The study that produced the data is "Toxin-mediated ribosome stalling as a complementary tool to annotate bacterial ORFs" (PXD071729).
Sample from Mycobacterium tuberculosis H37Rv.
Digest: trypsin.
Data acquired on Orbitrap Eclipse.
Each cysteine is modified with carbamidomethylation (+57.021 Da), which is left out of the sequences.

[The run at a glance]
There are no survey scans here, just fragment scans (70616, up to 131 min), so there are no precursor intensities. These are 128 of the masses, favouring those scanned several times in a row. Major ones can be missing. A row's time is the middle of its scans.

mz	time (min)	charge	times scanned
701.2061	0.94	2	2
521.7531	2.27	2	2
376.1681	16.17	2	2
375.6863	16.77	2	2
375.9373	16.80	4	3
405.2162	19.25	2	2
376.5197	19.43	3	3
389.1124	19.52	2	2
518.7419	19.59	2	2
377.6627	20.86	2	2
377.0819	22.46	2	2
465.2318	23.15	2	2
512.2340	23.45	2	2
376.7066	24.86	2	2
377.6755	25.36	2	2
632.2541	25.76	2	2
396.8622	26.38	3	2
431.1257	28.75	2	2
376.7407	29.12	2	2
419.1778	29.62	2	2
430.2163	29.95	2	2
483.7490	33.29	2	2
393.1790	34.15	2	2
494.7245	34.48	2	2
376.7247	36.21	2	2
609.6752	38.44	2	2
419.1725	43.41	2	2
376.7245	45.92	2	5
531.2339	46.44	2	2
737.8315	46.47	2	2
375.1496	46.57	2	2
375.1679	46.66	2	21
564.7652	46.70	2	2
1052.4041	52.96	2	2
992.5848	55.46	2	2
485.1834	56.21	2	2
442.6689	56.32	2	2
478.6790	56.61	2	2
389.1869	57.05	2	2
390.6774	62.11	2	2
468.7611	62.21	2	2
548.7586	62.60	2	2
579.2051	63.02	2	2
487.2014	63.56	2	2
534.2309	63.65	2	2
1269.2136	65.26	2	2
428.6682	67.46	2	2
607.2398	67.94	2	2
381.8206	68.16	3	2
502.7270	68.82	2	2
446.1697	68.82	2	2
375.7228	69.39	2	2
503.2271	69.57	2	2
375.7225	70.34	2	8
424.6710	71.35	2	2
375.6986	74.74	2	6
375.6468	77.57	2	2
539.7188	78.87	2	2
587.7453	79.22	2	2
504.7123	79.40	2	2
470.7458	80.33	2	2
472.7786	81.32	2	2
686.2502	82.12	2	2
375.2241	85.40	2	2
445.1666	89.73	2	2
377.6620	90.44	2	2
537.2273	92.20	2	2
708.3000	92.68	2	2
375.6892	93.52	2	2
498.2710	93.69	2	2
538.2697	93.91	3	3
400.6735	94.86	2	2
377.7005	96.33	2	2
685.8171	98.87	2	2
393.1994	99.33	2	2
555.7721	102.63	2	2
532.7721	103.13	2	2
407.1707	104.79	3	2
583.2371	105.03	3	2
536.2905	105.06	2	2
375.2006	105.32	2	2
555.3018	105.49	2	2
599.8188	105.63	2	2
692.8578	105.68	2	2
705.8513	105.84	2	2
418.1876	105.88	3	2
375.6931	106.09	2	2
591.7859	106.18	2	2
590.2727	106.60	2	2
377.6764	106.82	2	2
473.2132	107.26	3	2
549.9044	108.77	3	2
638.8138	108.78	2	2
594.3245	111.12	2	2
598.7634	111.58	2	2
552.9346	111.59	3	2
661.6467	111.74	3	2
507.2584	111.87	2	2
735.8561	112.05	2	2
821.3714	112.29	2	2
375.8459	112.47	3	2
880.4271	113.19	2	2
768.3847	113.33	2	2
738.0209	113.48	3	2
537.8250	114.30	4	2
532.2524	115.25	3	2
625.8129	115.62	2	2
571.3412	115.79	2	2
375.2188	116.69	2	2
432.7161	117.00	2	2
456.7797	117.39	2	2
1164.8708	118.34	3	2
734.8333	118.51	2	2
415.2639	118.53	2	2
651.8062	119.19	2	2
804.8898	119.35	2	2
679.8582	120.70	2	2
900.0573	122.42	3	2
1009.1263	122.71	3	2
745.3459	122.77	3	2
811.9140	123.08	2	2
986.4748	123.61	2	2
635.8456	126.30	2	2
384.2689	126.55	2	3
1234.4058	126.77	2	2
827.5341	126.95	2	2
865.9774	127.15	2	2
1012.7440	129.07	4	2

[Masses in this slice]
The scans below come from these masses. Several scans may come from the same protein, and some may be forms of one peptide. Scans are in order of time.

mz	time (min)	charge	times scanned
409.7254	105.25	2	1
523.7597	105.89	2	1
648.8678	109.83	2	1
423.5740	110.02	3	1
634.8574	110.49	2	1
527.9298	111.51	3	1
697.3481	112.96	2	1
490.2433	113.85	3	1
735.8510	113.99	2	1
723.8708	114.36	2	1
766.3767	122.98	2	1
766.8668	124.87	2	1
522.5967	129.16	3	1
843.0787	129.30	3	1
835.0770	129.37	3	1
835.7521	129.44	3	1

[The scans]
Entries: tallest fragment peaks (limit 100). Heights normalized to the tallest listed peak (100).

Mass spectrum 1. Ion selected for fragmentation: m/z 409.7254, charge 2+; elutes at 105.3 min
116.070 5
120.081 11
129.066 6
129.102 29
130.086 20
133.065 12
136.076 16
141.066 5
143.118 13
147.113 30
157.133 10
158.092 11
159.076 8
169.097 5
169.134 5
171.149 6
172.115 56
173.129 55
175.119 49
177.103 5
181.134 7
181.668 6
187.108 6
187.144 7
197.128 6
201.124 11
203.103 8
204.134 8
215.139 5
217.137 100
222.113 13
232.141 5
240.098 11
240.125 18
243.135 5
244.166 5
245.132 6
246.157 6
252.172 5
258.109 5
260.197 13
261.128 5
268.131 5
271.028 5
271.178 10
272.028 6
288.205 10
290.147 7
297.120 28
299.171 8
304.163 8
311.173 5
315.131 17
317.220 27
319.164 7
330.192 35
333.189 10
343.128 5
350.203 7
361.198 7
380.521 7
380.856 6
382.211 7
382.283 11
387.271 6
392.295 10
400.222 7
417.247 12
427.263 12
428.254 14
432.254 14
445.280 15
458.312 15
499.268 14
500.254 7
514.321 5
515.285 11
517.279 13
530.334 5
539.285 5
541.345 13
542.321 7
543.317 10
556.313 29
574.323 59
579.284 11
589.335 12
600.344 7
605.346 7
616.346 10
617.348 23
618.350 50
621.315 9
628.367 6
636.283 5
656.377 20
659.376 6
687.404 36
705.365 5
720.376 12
Peptide candidates:
#1 MIEQGLK (prob. 0.99)
Fragment ions: 129.102 [y1-H2O]; 130.086 [y1-NH3]; 147.113 [y1]; 217.137 [a2]; 245.132 [b2]; 260.197 [y2]; 297.120 [internal-EQG-H2O]; 299.171 [internal-QGL]; 315.131 [internal-EQG]; 317.220 [y3]; 428.254 [y4-NH3]; 445.280 [y4]; 556.313 [y5-H2O]; 574.323 [y5]; 687.404 [y6]

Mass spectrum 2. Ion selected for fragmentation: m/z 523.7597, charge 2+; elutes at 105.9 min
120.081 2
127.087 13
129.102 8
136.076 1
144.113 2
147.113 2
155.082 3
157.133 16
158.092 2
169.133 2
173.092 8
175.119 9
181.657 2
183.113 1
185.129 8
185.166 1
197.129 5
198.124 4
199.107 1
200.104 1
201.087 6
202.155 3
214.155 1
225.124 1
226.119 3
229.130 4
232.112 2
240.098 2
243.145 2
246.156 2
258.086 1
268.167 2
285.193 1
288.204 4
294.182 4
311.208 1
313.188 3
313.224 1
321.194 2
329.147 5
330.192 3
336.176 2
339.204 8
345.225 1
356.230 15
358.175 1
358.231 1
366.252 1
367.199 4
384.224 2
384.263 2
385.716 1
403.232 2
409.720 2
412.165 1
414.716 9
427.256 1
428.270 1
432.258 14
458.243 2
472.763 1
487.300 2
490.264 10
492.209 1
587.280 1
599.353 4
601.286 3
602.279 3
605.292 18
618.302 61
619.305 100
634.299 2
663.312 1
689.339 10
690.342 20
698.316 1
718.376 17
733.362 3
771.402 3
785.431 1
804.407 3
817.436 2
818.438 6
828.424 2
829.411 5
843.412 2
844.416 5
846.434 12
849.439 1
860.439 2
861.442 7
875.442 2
Peptide candidates:
#1 AEQLDSDRL (prob. 0.99)
Fragment ions: 173.092 [a2]; 201.087 [b2]; 288.204 [y2]; 329.147 [b3]; 403.232 [y3]; 414.716 [y7-H2O^2]; 490.264 [y4]; 587.280 [y5-H2O]; 605.292 [y5]; 718.376 [y6]; 828.424 [y7-H2O]; 829.411 [y7-NH3]; 846.434 [y7]

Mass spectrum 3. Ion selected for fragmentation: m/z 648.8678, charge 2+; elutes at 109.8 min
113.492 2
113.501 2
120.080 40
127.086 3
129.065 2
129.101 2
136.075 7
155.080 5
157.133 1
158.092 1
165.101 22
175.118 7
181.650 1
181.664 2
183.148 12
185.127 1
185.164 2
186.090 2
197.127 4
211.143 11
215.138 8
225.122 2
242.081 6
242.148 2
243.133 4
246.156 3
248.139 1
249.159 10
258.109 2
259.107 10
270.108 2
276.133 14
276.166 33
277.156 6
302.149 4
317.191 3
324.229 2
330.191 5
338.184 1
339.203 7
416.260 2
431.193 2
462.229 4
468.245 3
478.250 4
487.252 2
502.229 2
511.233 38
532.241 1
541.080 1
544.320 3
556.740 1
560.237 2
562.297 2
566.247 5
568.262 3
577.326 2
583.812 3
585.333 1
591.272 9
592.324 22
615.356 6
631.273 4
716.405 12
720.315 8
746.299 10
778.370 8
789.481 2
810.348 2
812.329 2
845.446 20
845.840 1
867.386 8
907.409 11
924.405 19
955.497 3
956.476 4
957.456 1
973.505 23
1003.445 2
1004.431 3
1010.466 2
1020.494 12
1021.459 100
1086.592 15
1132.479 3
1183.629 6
Peptide candidates:
#1 IPLQETAQVAAR (prob. 0.99)
Fragment ions: 158.092 [y1-NH3]; 175.118 [y1]; 183.148 [a2]; 211.143 [b2]; 242.148 [internal-VAA]; 246.156 [y2]; 317.191 [y3]; 324.229 [b3]; 339.203 [internal-PLQ]; 416.260 [y4]; 468.245 [internal-PLQE]; 478.250 [y9-H2O^2]; 487.252 [y9^2]; 544.320 [y5]; 583.812 [y11-NH3^2]; 592.324 [y11^2]; 615.356 [y6]; 716.405 [y7]; 845.446 [y8]; 955.497 [y9-H2O]; 956.476 [y9-NH3]; 973.505 [y9]; 1086.592 [y10]; 1183.629 [y11]
Likely also present: FQPGFEEADTR (2+), giving 276.133 [b2]; 276.166 [y2]; 462.229 [y4]; 591.272 [y5]; 720.315 [y6]; 867.386 [y7]; 924.405 [y8]; 1021.459 [y9]

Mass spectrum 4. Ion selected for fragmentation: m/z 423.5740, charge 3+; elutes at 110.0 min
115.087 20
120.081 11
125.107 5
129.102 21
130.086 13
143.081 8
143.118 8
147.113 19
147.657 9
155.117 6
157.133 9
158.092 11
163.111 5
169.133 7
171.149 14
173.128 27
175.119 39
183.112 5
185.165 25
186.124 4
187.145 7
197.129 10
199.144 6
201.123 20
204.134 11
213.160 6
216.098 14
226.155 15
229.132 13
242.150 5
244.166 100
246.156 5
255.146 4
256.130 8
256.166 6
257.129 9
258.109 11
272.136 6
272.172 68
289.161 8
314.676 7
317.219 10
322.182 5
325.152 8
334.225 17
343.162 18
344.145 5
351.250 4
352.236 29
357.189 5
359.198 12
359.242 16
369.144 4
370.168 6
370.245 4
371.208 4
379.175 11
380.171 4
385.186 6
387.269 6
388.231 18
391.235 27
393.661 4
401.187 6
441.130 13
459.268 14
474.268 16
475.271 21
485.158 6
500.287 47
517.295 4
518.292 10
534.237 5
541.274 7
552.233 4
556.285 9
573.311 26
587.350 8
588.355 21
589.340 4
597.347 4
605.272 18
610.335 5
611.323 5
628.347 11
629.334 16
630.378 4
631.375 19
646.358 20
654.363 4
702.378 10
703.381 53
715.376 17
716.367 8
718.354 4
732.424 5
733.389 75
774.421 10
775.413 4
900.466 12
Peptide candidates:
#1 VVGIGGGGVNAVNR (prob. 0.90)
Fragment ions: 158.092 [y1-NH3]; 171.149 [a2]; 175.119 [y1]; 199.144 [b2]; 256.166 [b3]; 272.136 [y2-NH3]; 289.161 [y2]; 371.208 [y3-NH3]; 388.231 [y3]; 459.268 [y4]; 556.285 [y5-NH3]; 573.311 [y5]; 900.466 [y10]
Likely also present: AADLDLAR (2+), giving 143.081 [b2]; 246.156 [y2]; 258.109 [b3]; 359.242 [y3]; 474.268 [y4]; 587.350 [y5]; 702.378 [y6]

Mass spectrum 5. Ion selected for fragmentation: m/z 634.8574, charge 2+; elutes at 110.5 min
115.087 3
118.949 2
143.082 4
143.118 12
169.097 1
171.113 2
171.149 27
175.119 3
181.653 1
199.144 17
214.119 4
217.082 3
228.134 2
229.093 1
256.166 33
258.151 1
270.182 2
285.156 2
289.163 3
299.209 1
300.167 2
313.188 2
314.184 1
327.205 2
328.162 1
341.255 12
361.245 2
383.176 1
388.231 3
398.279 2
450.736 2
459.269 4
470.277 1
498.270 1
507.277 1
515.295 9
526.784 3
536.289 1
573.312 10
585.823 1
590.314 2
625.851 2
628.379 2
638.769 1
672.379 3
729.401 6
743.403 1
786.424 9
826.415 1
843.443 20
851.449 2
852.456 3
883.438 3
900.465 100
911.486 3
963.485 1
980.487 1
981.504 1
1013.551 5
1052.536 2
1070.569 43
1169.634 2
The same neutral mass as scan 4, at another charge and at about the same time. Recurring here: scan 4's b2, b3, y1, y2, y3, y4, y5 and y10.
Peptide candidates:
#1 VVGIGGGGVNAVNR (prob. 0.99)
Fragment ions: 143.118 [internal-GI-CO]; 171.113 [internal-GI]; 171.149 [a2]; 175.119 [y1]; 199.144 [b2]; 214.119 [internal-VN]; 228.134 [internal-GIG]; 229.093 [internal-GGGG]; 256.166 [b3]; 270.182 [internal-VGI]; 285.156 [internal-VNA]; 289.163 [y2]; 327.205 [internal-VGIG]; 328.162 [internal-GGVN]; 388.231 [y3]; 450.736 [y10^2]; 459.269 [y4]; 507.277 [y11^2]; 573.312 [y5]; 625.851 [parent-H2O^2]; 672.379 [y6]; 729.401 [y7]; 786.424 [y8]; 826.415 [y9-NH3]; 843.443 [y9]; 883.438 [y10-NH3]; 900.465 [y10]; 1013.551 [y11]; 1070.569 [y12]; 1169.634 [y13]

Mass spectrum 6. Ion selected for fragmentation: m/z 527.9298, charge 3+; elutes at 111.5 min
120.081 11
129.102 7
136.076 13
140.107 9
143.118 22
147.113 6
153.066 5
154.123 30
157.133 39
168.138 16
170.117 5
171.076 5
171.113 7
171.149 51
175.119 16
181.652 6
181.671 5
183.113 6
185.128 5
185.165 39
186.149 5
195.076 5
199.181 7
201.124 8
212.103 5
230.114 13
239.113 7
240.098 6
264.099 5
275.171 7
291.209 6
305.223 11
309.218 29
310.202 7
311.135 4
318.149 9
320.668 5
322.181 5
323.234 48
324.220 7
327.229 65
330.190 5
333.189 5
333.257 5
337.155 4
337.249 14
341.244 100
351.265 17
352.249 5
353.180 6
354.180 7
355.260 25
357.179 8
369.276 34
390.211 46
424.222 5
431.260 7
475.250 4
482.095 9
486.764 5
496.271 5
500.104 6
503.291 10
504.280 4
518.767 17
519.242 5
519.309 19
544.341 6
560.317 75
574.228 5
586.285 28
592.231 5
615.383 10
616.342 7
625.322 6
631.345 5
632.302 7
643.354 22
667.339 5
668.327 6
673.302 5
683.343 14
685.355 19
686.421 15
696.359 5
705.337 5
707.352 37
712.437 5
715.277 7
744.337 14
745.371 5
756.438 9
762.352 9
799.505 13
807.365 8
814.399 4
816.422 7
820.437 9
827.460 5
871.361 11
Peptide candidates:
#1 GIM[+15.9949]SGAGTALM[+15.9949]GIGSAR (prob. 0.99)
Fragment ions: 143.118 [a2]; 171.113 [b2]; 175.119 [y1]; 212.103 [internal-AGT-H2O]; 230.114 [internal-AGT]; 318.149 [b3]; 322.181 [y7-CH4SO^2]; 333.189 [y3]; 354.180 [y7^2]; 390.211 [y4]; 503.291 [y5]; 560.317 [y6]; 643.354 [y7-CH4SO]; 673.302 [b8-H2O]; 707.352 [y7]; 744.337 [b9-H2O]; 756.438 [y8-CH4SO]; 762.352 [b9]; 820.437 [y8]

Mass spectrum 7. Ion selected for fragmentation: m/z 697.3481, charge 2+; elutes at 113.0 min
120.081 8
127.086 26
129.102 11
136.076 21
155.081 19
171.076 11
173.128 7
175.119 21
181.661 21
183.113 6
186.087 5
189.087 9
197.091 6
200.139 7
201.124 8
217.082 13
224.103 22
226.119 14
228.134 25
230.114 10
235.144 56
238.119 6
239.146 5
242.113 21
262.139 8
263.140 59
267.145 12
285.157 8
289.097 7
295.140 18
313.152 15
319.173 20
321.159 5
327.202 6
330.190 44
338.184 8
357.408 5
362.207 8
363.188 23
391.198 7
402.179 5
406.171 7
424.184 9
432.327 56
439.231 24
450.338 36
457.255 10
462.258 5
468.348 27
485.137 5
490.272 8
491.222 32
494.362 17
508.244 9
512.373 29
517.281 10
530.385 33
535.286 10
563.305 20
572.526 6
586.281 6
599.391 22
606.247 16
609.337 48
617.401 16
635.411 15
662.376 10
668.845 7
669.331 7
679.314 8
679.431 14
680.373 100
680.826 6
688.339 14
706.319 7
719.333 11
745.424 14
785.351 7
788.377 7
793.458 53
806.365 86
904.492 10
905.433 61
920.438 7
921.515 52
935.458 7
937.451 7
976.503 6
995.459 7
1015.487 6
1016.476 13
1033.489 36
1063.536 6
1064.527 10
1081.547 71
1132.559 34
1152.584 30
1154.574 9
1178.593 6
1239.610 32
Peptide candidates:
#1 GPSACQIAGITYR (prob. 0.99)
Fragment ions: 127.086 [a2]; 136.076 [imm. Y]; 155.081 [b2]; 175.119 [y1]; 224.103 [b3-H2O]; 242.113 [b3]; 285.157 [a4]; 295.140 [b4-H2O]; 313.152 [b4]; 321.159 [y2-NH3]; 338.184 [y2]; 402.179 [internal-CQI]; 439.231 [y3]; 535.286 [y4-NH3]; 609.337 [y5]; 668.845 [y12^2]; 680.373 [y6]; 688.339 [parent-H2O^2]; 793.458 [y7]; 904.492 [y8-NH3]; 921.515 [y8]; 937.451 [b10-H2O]; 1063.536 [y9-H2O]; 1064.527 [y9-NH3]; 1081.547 [y9]; 1152.584 [y10]; 1239.610 [y11]
Likely also present: VYVQVSLDGDGSR (2+), giving 263.140 [b2]; 319.173 [y3]; 362.207 [b3]; 491.222 [y5]; 606.247 [y6]; 719.333 [y7]; 806.365 [y8]; 905.433 [y9]; 1033.489 [y10]; 1132.559 [y11]

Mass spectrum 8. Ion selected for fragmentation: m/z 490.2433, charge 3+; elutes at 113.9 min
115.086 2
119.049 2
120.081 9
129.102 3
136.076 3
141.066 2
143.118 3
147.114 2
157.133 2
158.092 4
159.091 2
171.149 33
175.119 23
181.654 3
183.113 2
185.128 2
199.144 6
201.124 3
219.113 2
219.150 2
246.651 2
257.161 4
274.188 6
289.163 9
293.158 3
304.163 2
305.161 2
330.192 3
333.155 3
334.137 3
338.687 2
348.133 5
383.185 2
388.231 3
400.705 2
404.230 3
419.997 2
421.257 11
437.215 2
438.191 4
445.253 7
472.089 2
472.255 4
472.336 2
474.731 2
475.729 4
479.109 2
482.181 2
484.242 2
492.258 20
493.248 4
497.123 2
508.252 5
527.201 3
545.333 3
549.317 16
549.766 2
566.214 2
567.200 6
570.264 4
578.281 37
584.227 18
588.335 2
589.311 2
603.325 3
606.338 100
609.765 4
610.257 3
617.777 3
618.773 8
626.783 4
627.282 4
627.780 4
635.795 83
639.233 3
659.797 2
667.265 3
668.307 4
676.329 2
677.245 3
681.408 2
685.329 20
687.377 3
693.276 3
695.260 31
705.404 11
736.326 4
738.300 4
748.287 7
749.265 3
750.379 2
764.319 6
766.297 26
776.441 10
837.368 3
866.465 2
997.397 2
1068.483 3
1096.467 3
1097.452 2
Peptide candidates:
#1 VVDGDGQAVGGAFVR with a sodium ion in place of a proton (+21.982 Da); the site is not settled (prob. 0.90)
Fragment ions: 120.081 [imm. F]; 158.092 [y1-NH3]; 171.149 [a2]; 175.119 [y1]; 199.144 [b2]; 219.113 [internal-AF]; 246.651 [y4^2]; 257.161 [y2-NH3]; 274.188 [y2]; 333.155 [internal-GGAF]; 404.230 [y3-NH3]; 421.257 [y3]; 484.242 [parent-H2O^3]; 549.317 [y5]; 549.766 [y11^2]; 578.281 [y12^2]; 589.311 [y6-NH3]; 606.338 [y6]; 626.783 [y13-H2O^2]; 627.282 [y13-NH3^2]; 627.780 [y13-NH3^2 isotope]; 635.795 [y13^2]; 676.329 [y14-H2O^2]; 685.329 [y14^2]; 693.276 [b7]; 705.404 [y7]; 736.326 [a8]; 764.319 [b8]; 776.441 [y8]

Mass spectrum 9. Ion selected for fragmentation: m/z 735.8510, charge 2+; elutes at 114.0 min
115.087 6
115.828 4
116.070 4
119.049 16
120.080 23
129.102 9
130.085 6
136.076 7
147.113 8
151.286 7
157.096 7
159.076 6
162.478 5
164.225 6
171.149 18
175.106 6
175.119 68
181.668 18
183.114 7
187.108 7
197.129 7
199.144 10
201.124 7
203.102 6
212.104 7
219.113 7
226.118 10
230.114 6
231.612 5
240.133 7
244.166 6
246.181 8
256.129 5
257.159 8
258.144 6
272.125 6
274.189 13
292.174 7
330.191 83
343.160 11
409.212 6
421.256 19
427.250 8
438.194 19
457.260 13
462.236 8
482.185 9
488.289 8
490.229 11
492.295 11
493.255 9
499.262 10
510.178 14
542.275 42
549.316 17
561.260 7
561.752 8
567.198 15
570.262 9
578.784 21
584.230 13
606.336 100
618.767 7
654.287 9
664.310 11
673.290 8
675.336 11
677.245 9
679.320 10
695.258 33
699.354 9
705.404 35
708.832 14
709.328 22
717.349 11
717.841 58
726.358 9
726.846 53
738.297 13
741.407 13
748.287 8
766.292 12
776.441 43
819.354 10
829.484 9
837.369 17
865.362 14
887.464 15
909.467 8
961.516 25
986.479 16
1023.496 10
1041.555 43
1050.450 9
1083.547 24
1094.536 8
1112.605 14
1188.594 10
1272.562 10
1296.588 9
Compared with scan 8, this peptide measures about 1.98 Da heavier. Shared peaks include scan 8's b2, y1, y2, y3, y5, y6, y7 and y8. Shifted by that mass: that scan's b7 to 695.258, b8 to 766.292.
Peptide candidates:
#1 VVDGDGQAVGGAFVR and an aluminium ion in place of three protons (+23.958 Da), position not fixed by the fragments (prob. 0.90)
Fragment ions: 120.080 [imm. F]; 171.149 [a2]; 175.119 [y1]; 199.144 [b2]; 257.159 [y2-NH3]; 274.189 [y2]; 421.256 [y3]; 482.185 [a5]; 492.295 [y4]; 510.178 [b5]; 549.316 [y5]; 567.198 [b6]; 606.336 [y6]; 677.245 [b7-H2O]; 695.258 [b7]; 705.404 [y7]; 726.846 [parent-H2O^2]; 738.297 [a8]; 748.287 [b8-H2O]; 766.292 [b8]; 776.441 [y8]; 837.369 [a9]; 865.362 [b9]; 887.464 [y9-NH3]; 961.516 [y10]; 1050.450 [b12]; 1272.562 [y13]; 1296.588 [b14]

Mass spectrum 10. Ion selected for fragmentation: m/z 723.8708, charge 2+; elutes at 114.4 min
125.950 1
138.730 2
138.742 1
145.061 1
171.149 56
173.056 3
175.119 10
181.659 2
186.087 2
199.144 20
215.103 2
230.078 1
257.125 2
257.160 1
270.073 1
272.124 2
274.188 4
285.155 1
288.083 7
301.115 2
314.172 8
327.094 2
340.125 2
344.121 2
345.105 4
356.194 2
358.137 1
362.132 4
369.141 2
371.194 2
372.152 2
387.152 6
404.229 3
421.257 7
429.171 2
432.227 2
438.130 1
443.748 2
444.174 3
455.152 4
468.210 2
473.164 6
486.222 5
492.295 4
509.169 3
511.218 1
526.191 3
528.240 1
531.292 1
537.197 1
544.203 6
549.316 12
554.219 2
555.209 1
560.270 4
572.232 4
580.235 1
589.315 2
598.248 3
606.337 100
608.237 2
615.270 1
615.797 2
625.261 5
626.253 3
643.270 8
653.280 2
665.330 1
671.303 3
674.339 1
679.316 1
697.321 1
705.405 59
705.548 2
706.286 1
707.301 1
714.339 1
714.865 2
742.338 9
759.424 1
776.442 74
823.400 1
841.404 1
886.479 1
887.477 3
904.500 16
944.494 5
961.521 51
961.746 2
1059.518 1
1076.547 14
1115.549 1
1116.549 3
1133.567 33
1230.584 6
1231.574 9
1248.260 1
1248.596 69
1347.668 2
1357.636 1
Compared with scan 8, this peptide measures about 21.98 Da lighter. Shared peaks include that scan's b2, y1, y2, y3, y5, y6, y7 and y8. Shifted by that mass, divided by the ion's charge: scan 8's b7 to 671.303, b8 to 742.338, y14^2 to 674.339.
Peptide candidates:
#1 VVDGDGQAVGGAFVR (prob. 0.99)
Fragment ions: 145.061 [internal-DG-CO]; 171.149 [a2]; 173.056 [internal-DG]; 175.119 [y1]; 186.087 [internal-GQ]; 199.144 [b2]; 215.103 [internal-VD]; 230.078 [internal-GDG]; 257.125 [internal-GQA]; 257.160 [y2-NH3]; 272.124 [internal-VDG]; 274.188 [y2]; 285.155 [internal-AVGG]; 288.083 [internal-DGD]; 301.115 [internal-DGQ]; 314.172 [b3]; 345.105 [internal-DGDG]; 356.194 [internal-GQAV]; 358.137 [internal-GDGQ]; 371.194 [b4]; 372.152 [internal-DGQA]; 387.152 [internal-VDGD]; 404.229 [y3-NH3]; 421.257 [y3]; 468.210 [b5-H2O]; 486.222 [b5]; 492.295 [y4]; 549.316 [y5]; 589.315 [y6-NH3]; 606.337 [y6]; 615.797 [y13-H2O^2]; 665.330 [y14-H2O^2]; 671.303 [b7]; 674.339 [y14^2]; 705.405 [y7]; 714.339 [a8]; 714.865 [parent-H2O^2]; 742.338 [b8]; 759.424 [y8-NH3]; 776.442 [y8]; 823.400 [b9-H2O]; 841.404 [b9]; 887.477 [y9-NH3]; 904.500 [y9]; 944.494 [y10-NH3]; 961.521 [y10]; 1059.518 [y11-NH3]; 1076.547 [y11]; 1115.549 [y12-H2O]; 1116.549 [y12-NH3]; 1133.567 [y12]; 1230.584 [y13-H2O]; 1231.574 [y13-NH3]; 1248.596 [y13]; 1347.668 [y14]

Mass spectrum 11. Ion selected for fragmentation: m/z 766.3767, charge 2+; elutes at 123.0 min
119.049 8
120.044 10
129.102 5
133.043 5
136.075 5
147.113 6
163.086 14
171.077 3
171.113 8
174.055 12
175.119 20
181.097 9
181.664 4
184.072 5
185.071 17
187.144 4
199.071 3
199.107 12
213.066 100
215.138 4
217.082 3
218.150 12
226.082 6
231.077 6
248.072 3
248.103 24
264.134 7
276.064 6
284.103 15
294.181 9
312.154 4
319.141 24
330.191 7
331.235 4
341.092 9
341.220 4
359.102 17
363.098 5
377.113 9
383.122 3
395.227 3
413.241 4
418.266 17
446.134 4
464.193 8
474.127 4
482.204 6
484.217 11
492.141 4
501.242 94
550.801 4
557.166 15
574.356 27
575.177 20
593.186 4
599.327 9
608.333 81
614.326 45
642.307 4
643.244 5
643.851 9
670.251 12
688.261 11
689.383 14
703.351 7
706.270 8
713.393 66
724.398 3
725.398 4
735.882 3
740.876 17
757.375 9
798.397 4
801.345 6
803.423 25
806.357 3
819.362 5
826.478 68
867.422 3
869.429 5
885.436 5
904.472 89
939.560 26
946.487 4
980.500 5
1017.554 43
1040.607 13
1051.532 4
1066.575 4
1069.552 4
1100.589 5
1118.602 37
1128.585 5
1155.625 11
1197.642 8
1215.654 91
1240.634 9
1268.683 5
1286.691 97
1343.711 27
Peptide candidates:
#1 ESCDTLIVIPNDR (prob. 0.99)
Fragment ions: 133.043 [imm. C(cam)]; 175.119 [y1]; 199.071 [b2-H2O]; 217.082 [b2]; 359.102 [b3-H2O]; 363.098 [internal-SCD]; 377.113 [b3]; 474.127 [b4-H2O]; 484.217 [y4-NH3]; 492.141 [b4]; 501.242 [y4]; 575.177 [b5-H2O]; 593.186 [b5]; 614.326 [y5]; 688.261 [b6-H2O]; 706.270 [b6]; 713.393 [y6]; 757.375 [parent-H2O^2]; 801.345 [b7-H2O]; 819.362 [b7]; 826.478 [y7]; 939.560 [y8]; 1040.607 [y9]; 1155.625 [y10]

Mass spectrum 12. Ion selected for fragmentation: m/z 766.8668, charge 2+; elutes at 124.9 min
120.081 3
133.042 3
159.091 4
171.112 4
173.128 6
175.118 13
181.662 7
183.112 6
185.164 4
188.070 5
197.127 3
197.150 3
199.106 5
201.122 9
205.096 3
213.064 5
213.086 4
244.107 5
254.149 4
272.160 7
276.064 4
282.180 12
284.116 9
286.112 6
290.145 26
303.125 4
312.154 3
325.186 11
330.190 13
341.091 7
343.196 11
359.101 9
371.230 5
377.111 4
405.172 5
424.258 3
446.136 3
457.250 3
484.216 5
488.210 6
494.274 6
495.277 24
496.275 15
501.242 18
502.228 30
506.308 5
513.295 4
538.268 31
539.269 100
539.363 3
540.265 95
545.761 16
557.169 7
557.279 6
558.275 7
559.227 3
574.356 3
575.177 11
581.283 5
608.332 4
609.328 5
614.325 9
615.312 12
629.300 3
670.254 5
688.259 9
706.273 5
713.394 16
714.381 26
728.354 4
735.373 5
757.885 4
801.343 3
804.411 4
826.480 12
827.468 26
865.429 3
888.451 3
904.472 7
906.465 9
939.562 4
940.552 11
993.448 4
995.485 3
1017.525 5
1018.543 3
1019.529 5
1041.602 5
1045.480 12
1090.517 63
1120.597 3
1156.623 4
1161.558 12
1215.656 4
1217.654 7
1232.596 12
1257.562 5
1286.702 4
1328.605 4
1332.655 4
Relative to scan 11, the neutral mass is about 0.98 Da heavier. The peaks in common include that scan's b3, b6 and y1. Moved by the same mass: that scan's y4 to 502.228, y5 to 615.312, y6 to 714.381, y7 to 827.468, y8 to 940.552.
Peptide candidates:
#1 ESCDTLIVIPN[+0.9840]DR (prob. 0.98)
Fragment ions: 133.042 [imm. C(cam)]; 175.118 [y1]; 290.145 [y2]; 359.101 [b3-H2O]; 377.111 [b3]; 405.172 [y3]; 484.216 [y4-H2O]; 502.228 [y4]; 575.177 [b5-H2O]; 615.312 [y5]; 688.259 [b6-H2O]; 706.273 [b6]; 714.381 [y6]; 801.343 [b7-H2O]; 827.468 [y7]; 940.552 [y8]; 1041.602 [y9]; 1156.623 [y10]

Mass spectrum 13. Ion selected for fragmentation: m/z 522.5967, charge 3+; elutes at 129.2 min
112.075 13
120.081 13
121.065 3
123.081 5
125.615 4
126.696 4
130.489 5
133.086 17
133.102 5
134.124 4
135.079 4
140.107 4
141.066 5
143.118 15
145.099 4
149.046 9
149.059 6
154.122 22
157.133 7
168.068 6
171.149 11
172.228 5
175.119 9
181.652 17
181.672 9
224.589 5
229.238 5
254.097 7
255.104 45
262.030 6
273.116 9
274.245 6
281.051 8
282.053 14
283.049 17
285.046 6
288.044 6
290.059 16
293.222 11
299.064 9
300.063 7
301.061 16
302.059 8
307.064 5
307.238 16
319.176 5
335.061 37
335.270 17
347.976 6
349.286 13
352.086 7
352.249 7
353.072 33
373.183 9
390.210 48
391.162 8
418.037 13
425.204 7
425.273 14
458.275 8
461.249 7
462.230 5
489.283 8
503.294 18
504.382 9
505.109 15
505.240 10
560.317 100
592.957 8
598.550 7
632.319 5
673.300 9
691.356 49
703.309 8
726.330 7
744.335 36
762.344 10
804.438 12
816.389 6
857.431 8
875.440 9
Compared with scan 6, the neutral mass is about 16.00 Da lighter. The peaks in common include scan 6's b9, y1, y4, y5 and y6. Shifted by that mass: that scan's y7 to 691.356, y8 to 804.438.
Peptide candidates:
#1 GIM[+15.9949]SGAGTALMGIGSAR (prob. 0.90)
Fragment ions: 143.118 [a2]; 175.119 [y1]; 373.183 [y4-NH3]; 390.210 [y4]; 503.294 [y5]; 560.317 [y6]; 673.300 [b8-H2O]; 691.356 [y7]; 744.335 [b9-H2O]; 762.344 [b9]; 804.438 [y8]; 875.440 [b10]

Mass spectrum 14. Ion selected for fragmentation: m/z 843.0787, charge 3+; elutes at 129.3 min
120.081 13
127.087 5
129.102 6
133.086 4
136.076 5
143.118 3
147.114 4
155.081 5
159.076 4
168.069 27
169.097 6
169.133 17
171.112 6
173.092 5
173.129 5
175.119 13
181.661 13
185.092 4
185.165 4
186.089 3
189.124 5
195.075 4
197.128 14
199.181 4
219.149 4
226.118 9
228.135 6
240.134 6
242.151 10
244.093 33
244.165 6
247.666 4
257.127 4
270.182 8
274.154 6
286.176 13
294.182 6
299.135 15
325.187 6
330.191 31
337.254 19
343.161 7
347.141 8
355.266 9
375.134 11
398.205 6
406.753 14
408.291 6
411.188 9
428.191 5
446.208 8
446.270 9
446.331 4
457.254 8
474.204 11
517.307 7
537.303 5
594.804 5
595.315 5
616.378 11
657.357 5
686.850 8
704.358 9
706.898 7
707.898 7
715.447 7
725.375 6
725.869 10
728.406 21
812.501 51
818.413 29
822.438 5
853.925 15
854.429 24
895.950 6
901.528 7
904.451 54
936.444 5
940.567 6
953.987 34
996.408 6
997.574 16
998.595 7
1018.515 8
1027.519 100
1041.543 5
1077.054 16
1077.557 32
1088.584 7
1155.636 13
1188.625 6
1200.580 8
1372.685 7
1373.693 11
Peptide candidates:
#1 GADMVFVTAGEGGGTGTGGAPVVASIAR + a sodium ion in place of a proton (+21.982 Da) (site open) (prob. 0.90)
Fragment ions: 120.081 [imm. F]; 143.118 [internal-VA-CO]; 155.081 [internal-TA-H2O]; 159.076 [internal-GT]; 169.097 [internal-AP]; 169.133 [internal-PV-CO]; 171.112 [internal-VA]; 173.092 [internal-TA]; 175.119 [y1]; 186.089 [internal-GGA]; 197.128 [internal-PV]; 226.118 [internal-GAP]; 244.093 [b3]; 270.182 [internal-VVA]; 325.187 [internal-GAPV]; 347.141 [a4]; 375.134 [b4]; 406.753 [y8^2]; 446.208 [a5]; 446.270 [y4]; 474.204 [b5]; 517.307 [y5]; 616.378 [y6]; 657.357 [y15^2]; 715.447 [y7]; 812.501 [y8]; 818.413 [y19^2]; 853.925 [y20^2]; 854.429 [y20^2 isotope]; 904.451 [y21^2]; 940.567 [y10]; 953.987 [y22^2]; 997.574 [y11]; 1018.515 [y23-H2O^2]; 1027.519 [y23^2]; 1077.054 [y24^2]; 1077.557 [y24^2 isotope]; 1155.636 [y13]

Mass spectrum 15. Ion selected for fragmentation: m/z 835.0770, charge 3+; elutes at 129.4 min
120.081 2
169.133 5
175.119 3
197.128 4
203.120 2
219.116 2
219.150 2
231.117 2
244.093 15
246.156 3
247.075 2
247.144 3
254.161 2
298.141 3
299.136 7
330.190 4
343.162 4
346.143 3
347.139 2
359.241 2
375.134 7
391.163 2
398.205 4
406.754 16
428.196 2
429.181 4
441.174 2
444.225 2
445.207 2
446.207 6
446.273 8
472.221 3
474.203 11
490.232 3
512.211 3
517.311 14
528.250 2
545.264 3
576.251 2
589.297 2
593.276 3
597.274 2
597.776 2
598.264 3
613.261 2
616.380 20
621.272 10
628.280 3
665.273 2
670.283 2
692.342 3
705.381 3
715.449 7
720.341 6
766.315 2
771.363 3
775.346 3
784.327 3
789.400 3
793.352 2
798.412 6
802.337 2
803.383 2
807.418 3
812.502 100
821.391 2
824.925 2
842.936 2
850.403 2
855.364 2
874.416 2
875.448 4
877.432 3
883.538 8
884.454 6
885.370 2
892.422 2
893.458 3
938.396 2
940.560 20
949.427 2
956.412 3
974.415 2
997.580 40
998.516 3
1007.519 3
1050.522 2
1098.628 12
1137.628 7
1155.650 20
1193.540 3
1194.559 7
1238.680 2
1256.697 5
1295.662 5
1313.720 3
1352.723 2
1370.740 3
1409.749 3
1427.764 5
Peptide candidates: no reliable match

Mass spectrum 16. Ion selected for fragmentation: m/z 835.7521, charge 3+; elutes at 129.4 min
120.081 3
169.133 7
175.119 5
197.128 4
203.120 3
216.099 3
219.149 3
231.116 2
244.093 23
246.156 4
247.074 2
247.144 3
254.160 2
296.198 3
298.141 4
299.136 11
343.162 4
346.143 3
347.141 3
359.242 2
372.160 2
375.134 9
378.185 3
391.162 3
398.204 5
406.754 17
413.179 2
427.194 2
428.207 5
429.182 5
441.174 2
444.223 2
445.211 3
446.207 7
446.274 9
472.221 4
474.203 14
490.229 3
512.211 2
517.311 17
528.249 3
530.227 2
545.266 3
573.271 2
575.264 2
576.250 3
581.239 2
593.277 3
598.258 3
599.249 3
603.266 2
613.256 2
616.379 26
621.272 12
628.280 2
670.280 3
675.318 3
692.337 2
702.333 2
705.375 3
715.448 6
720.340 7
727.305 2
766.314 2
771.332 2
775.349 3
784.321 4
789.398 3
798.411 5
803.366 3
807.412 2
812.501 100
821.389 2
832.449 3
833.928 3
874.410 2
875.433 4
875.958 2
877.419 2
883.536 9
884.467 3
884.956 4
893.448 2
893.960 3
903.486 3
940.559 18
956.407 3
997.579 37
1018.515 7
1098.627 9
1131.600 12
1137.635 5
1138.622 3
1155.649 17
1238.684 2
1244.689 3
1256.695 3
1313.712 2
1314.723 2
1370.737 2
Relative to scan 14, this peptide measures about 21.98 Da lighter. Shared peaks include that scan's y5, y6, y7, y8, y8^2, y10, y11 and y13. Shifted by that mass, divided by the ion's charge: that scan's y19^2 to 807.412.
Peptide candidates:
#1 GADMVFVTAGEGGGTGTGGAPVVASIAR (prob. 0.99)
Fragment ions: 120.081 [imm. F]; 169.133 [internal-PV-CO]; 175.119 [y1]; 197.128 [internal-PV]; 203.120 [internal-MV-CO]; 216.099 [a3]; 219.149 [internal-VF-CO]; 231.116 [internal-MV]; 244.093 [b3]; 246.156 [y2]; 247.074 [internal-DM]; 247.144 [internal-VF]; 296.198 [internal-PVV]; 346.143 [internal-DMV]; 347.141 [a4]; 359.242 [y3]; 375.134 [b4]; 378.185 [internal-MVF]; 406.754 [y8^2]; 446.207 [a5]; 446.274 [y4]; 474.203 [b5]; 517.311 [y5]; 593.277 [a6]; 603.266 [b6-H2O]; 616.379 [y6]; 621.272 [b6]; 702.333 [b7-H2O]; 705.375 [y17-H2O^2]; 715.448 [y7]; 720.340 [b7]; 798.411 [y19-H2O^2]; 807.412 [y19^2]; 812.501 [y8]; 821.389 [b8]; 833.928 [y20-H2O^2]; 874.410 [b9-H2O]; 883.536 [y9]; 940.559 [y10]; 997.579 [y11]; 1098.627 [y12]; 1137.635 [y13-H2O]; 1138.622 [y13-NH3]; 1155.649 [y13]; 1238.684 [y14-H2O]; 1256.695 [y14]; 1313.712 [y15]; 1314.723 [y15 isotope]; 1370.737 [y16]
Likely also present: LANEILDASNGLGASVK (2+), giving 832.449 [y9]; 903.486 [y10]; 1018.515 [y11]; 1131.600 [y12]; 1244.689 [y13]

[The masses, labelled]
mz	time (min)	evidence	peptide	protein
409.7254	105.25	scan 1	MIEQGLK	ftsZ
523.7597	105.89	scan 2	AEQLDSDRL	fumC
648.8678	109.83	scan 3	IPLQETAQVAAR	eccE3
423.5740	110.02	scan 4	VVGIGGGGVNAVNR	ftsZ
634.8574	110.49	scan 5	VVGIGGGGVNAVNR	ftsZ
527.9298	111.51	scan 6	GIM[+15.9949]SGAGTALM[+15.9949]GIGSAR	ftsZ
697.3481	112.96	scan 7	GPSACQIAGITYR	Rv1830
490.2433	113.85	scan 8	VVDGDGQAVGGAFVR, carrying a sodium ion in place of a proton (+21.982 Da) at an undetermined site	sseC2
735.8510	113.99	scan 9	VVDGDGQAVGGAFVR + an aluminium ion in place of three protons (+23.958 Da) (site open)	sseC2
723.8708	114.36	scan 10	VVDGDGQAVGGAFVR	sseC2
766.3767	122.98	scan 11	ESCDTLIVIPNDR	ftsZ
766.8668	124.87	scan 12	ESCDTLIVIPN[+0.9840]DR	ftsZ
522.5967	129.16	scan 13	GIM[+15.9949]SGAGTALMGIGSAR	ftsZ
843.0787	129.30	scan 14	GADMVFVTAGEGGGTGTGGAPVVASIAR, carrying a sodium ion in place of a proton (+21.982 Da) at an undetermined site	ftsZ
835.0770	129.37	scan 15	unassigned	-
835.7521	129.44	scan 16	GADMVFVTAGEGGGTGTGGAPVVASIAR	ftsZ

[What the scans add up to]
- Scans 1, 4, 5, 6, 11, 12, 13, 14 and 16: 5 peptides of Cell division protein FtsZ (ftsZ, P9WN95). These scans cover residues 13-33, 92-119, 153-165 and 213-229 of its 379 residues.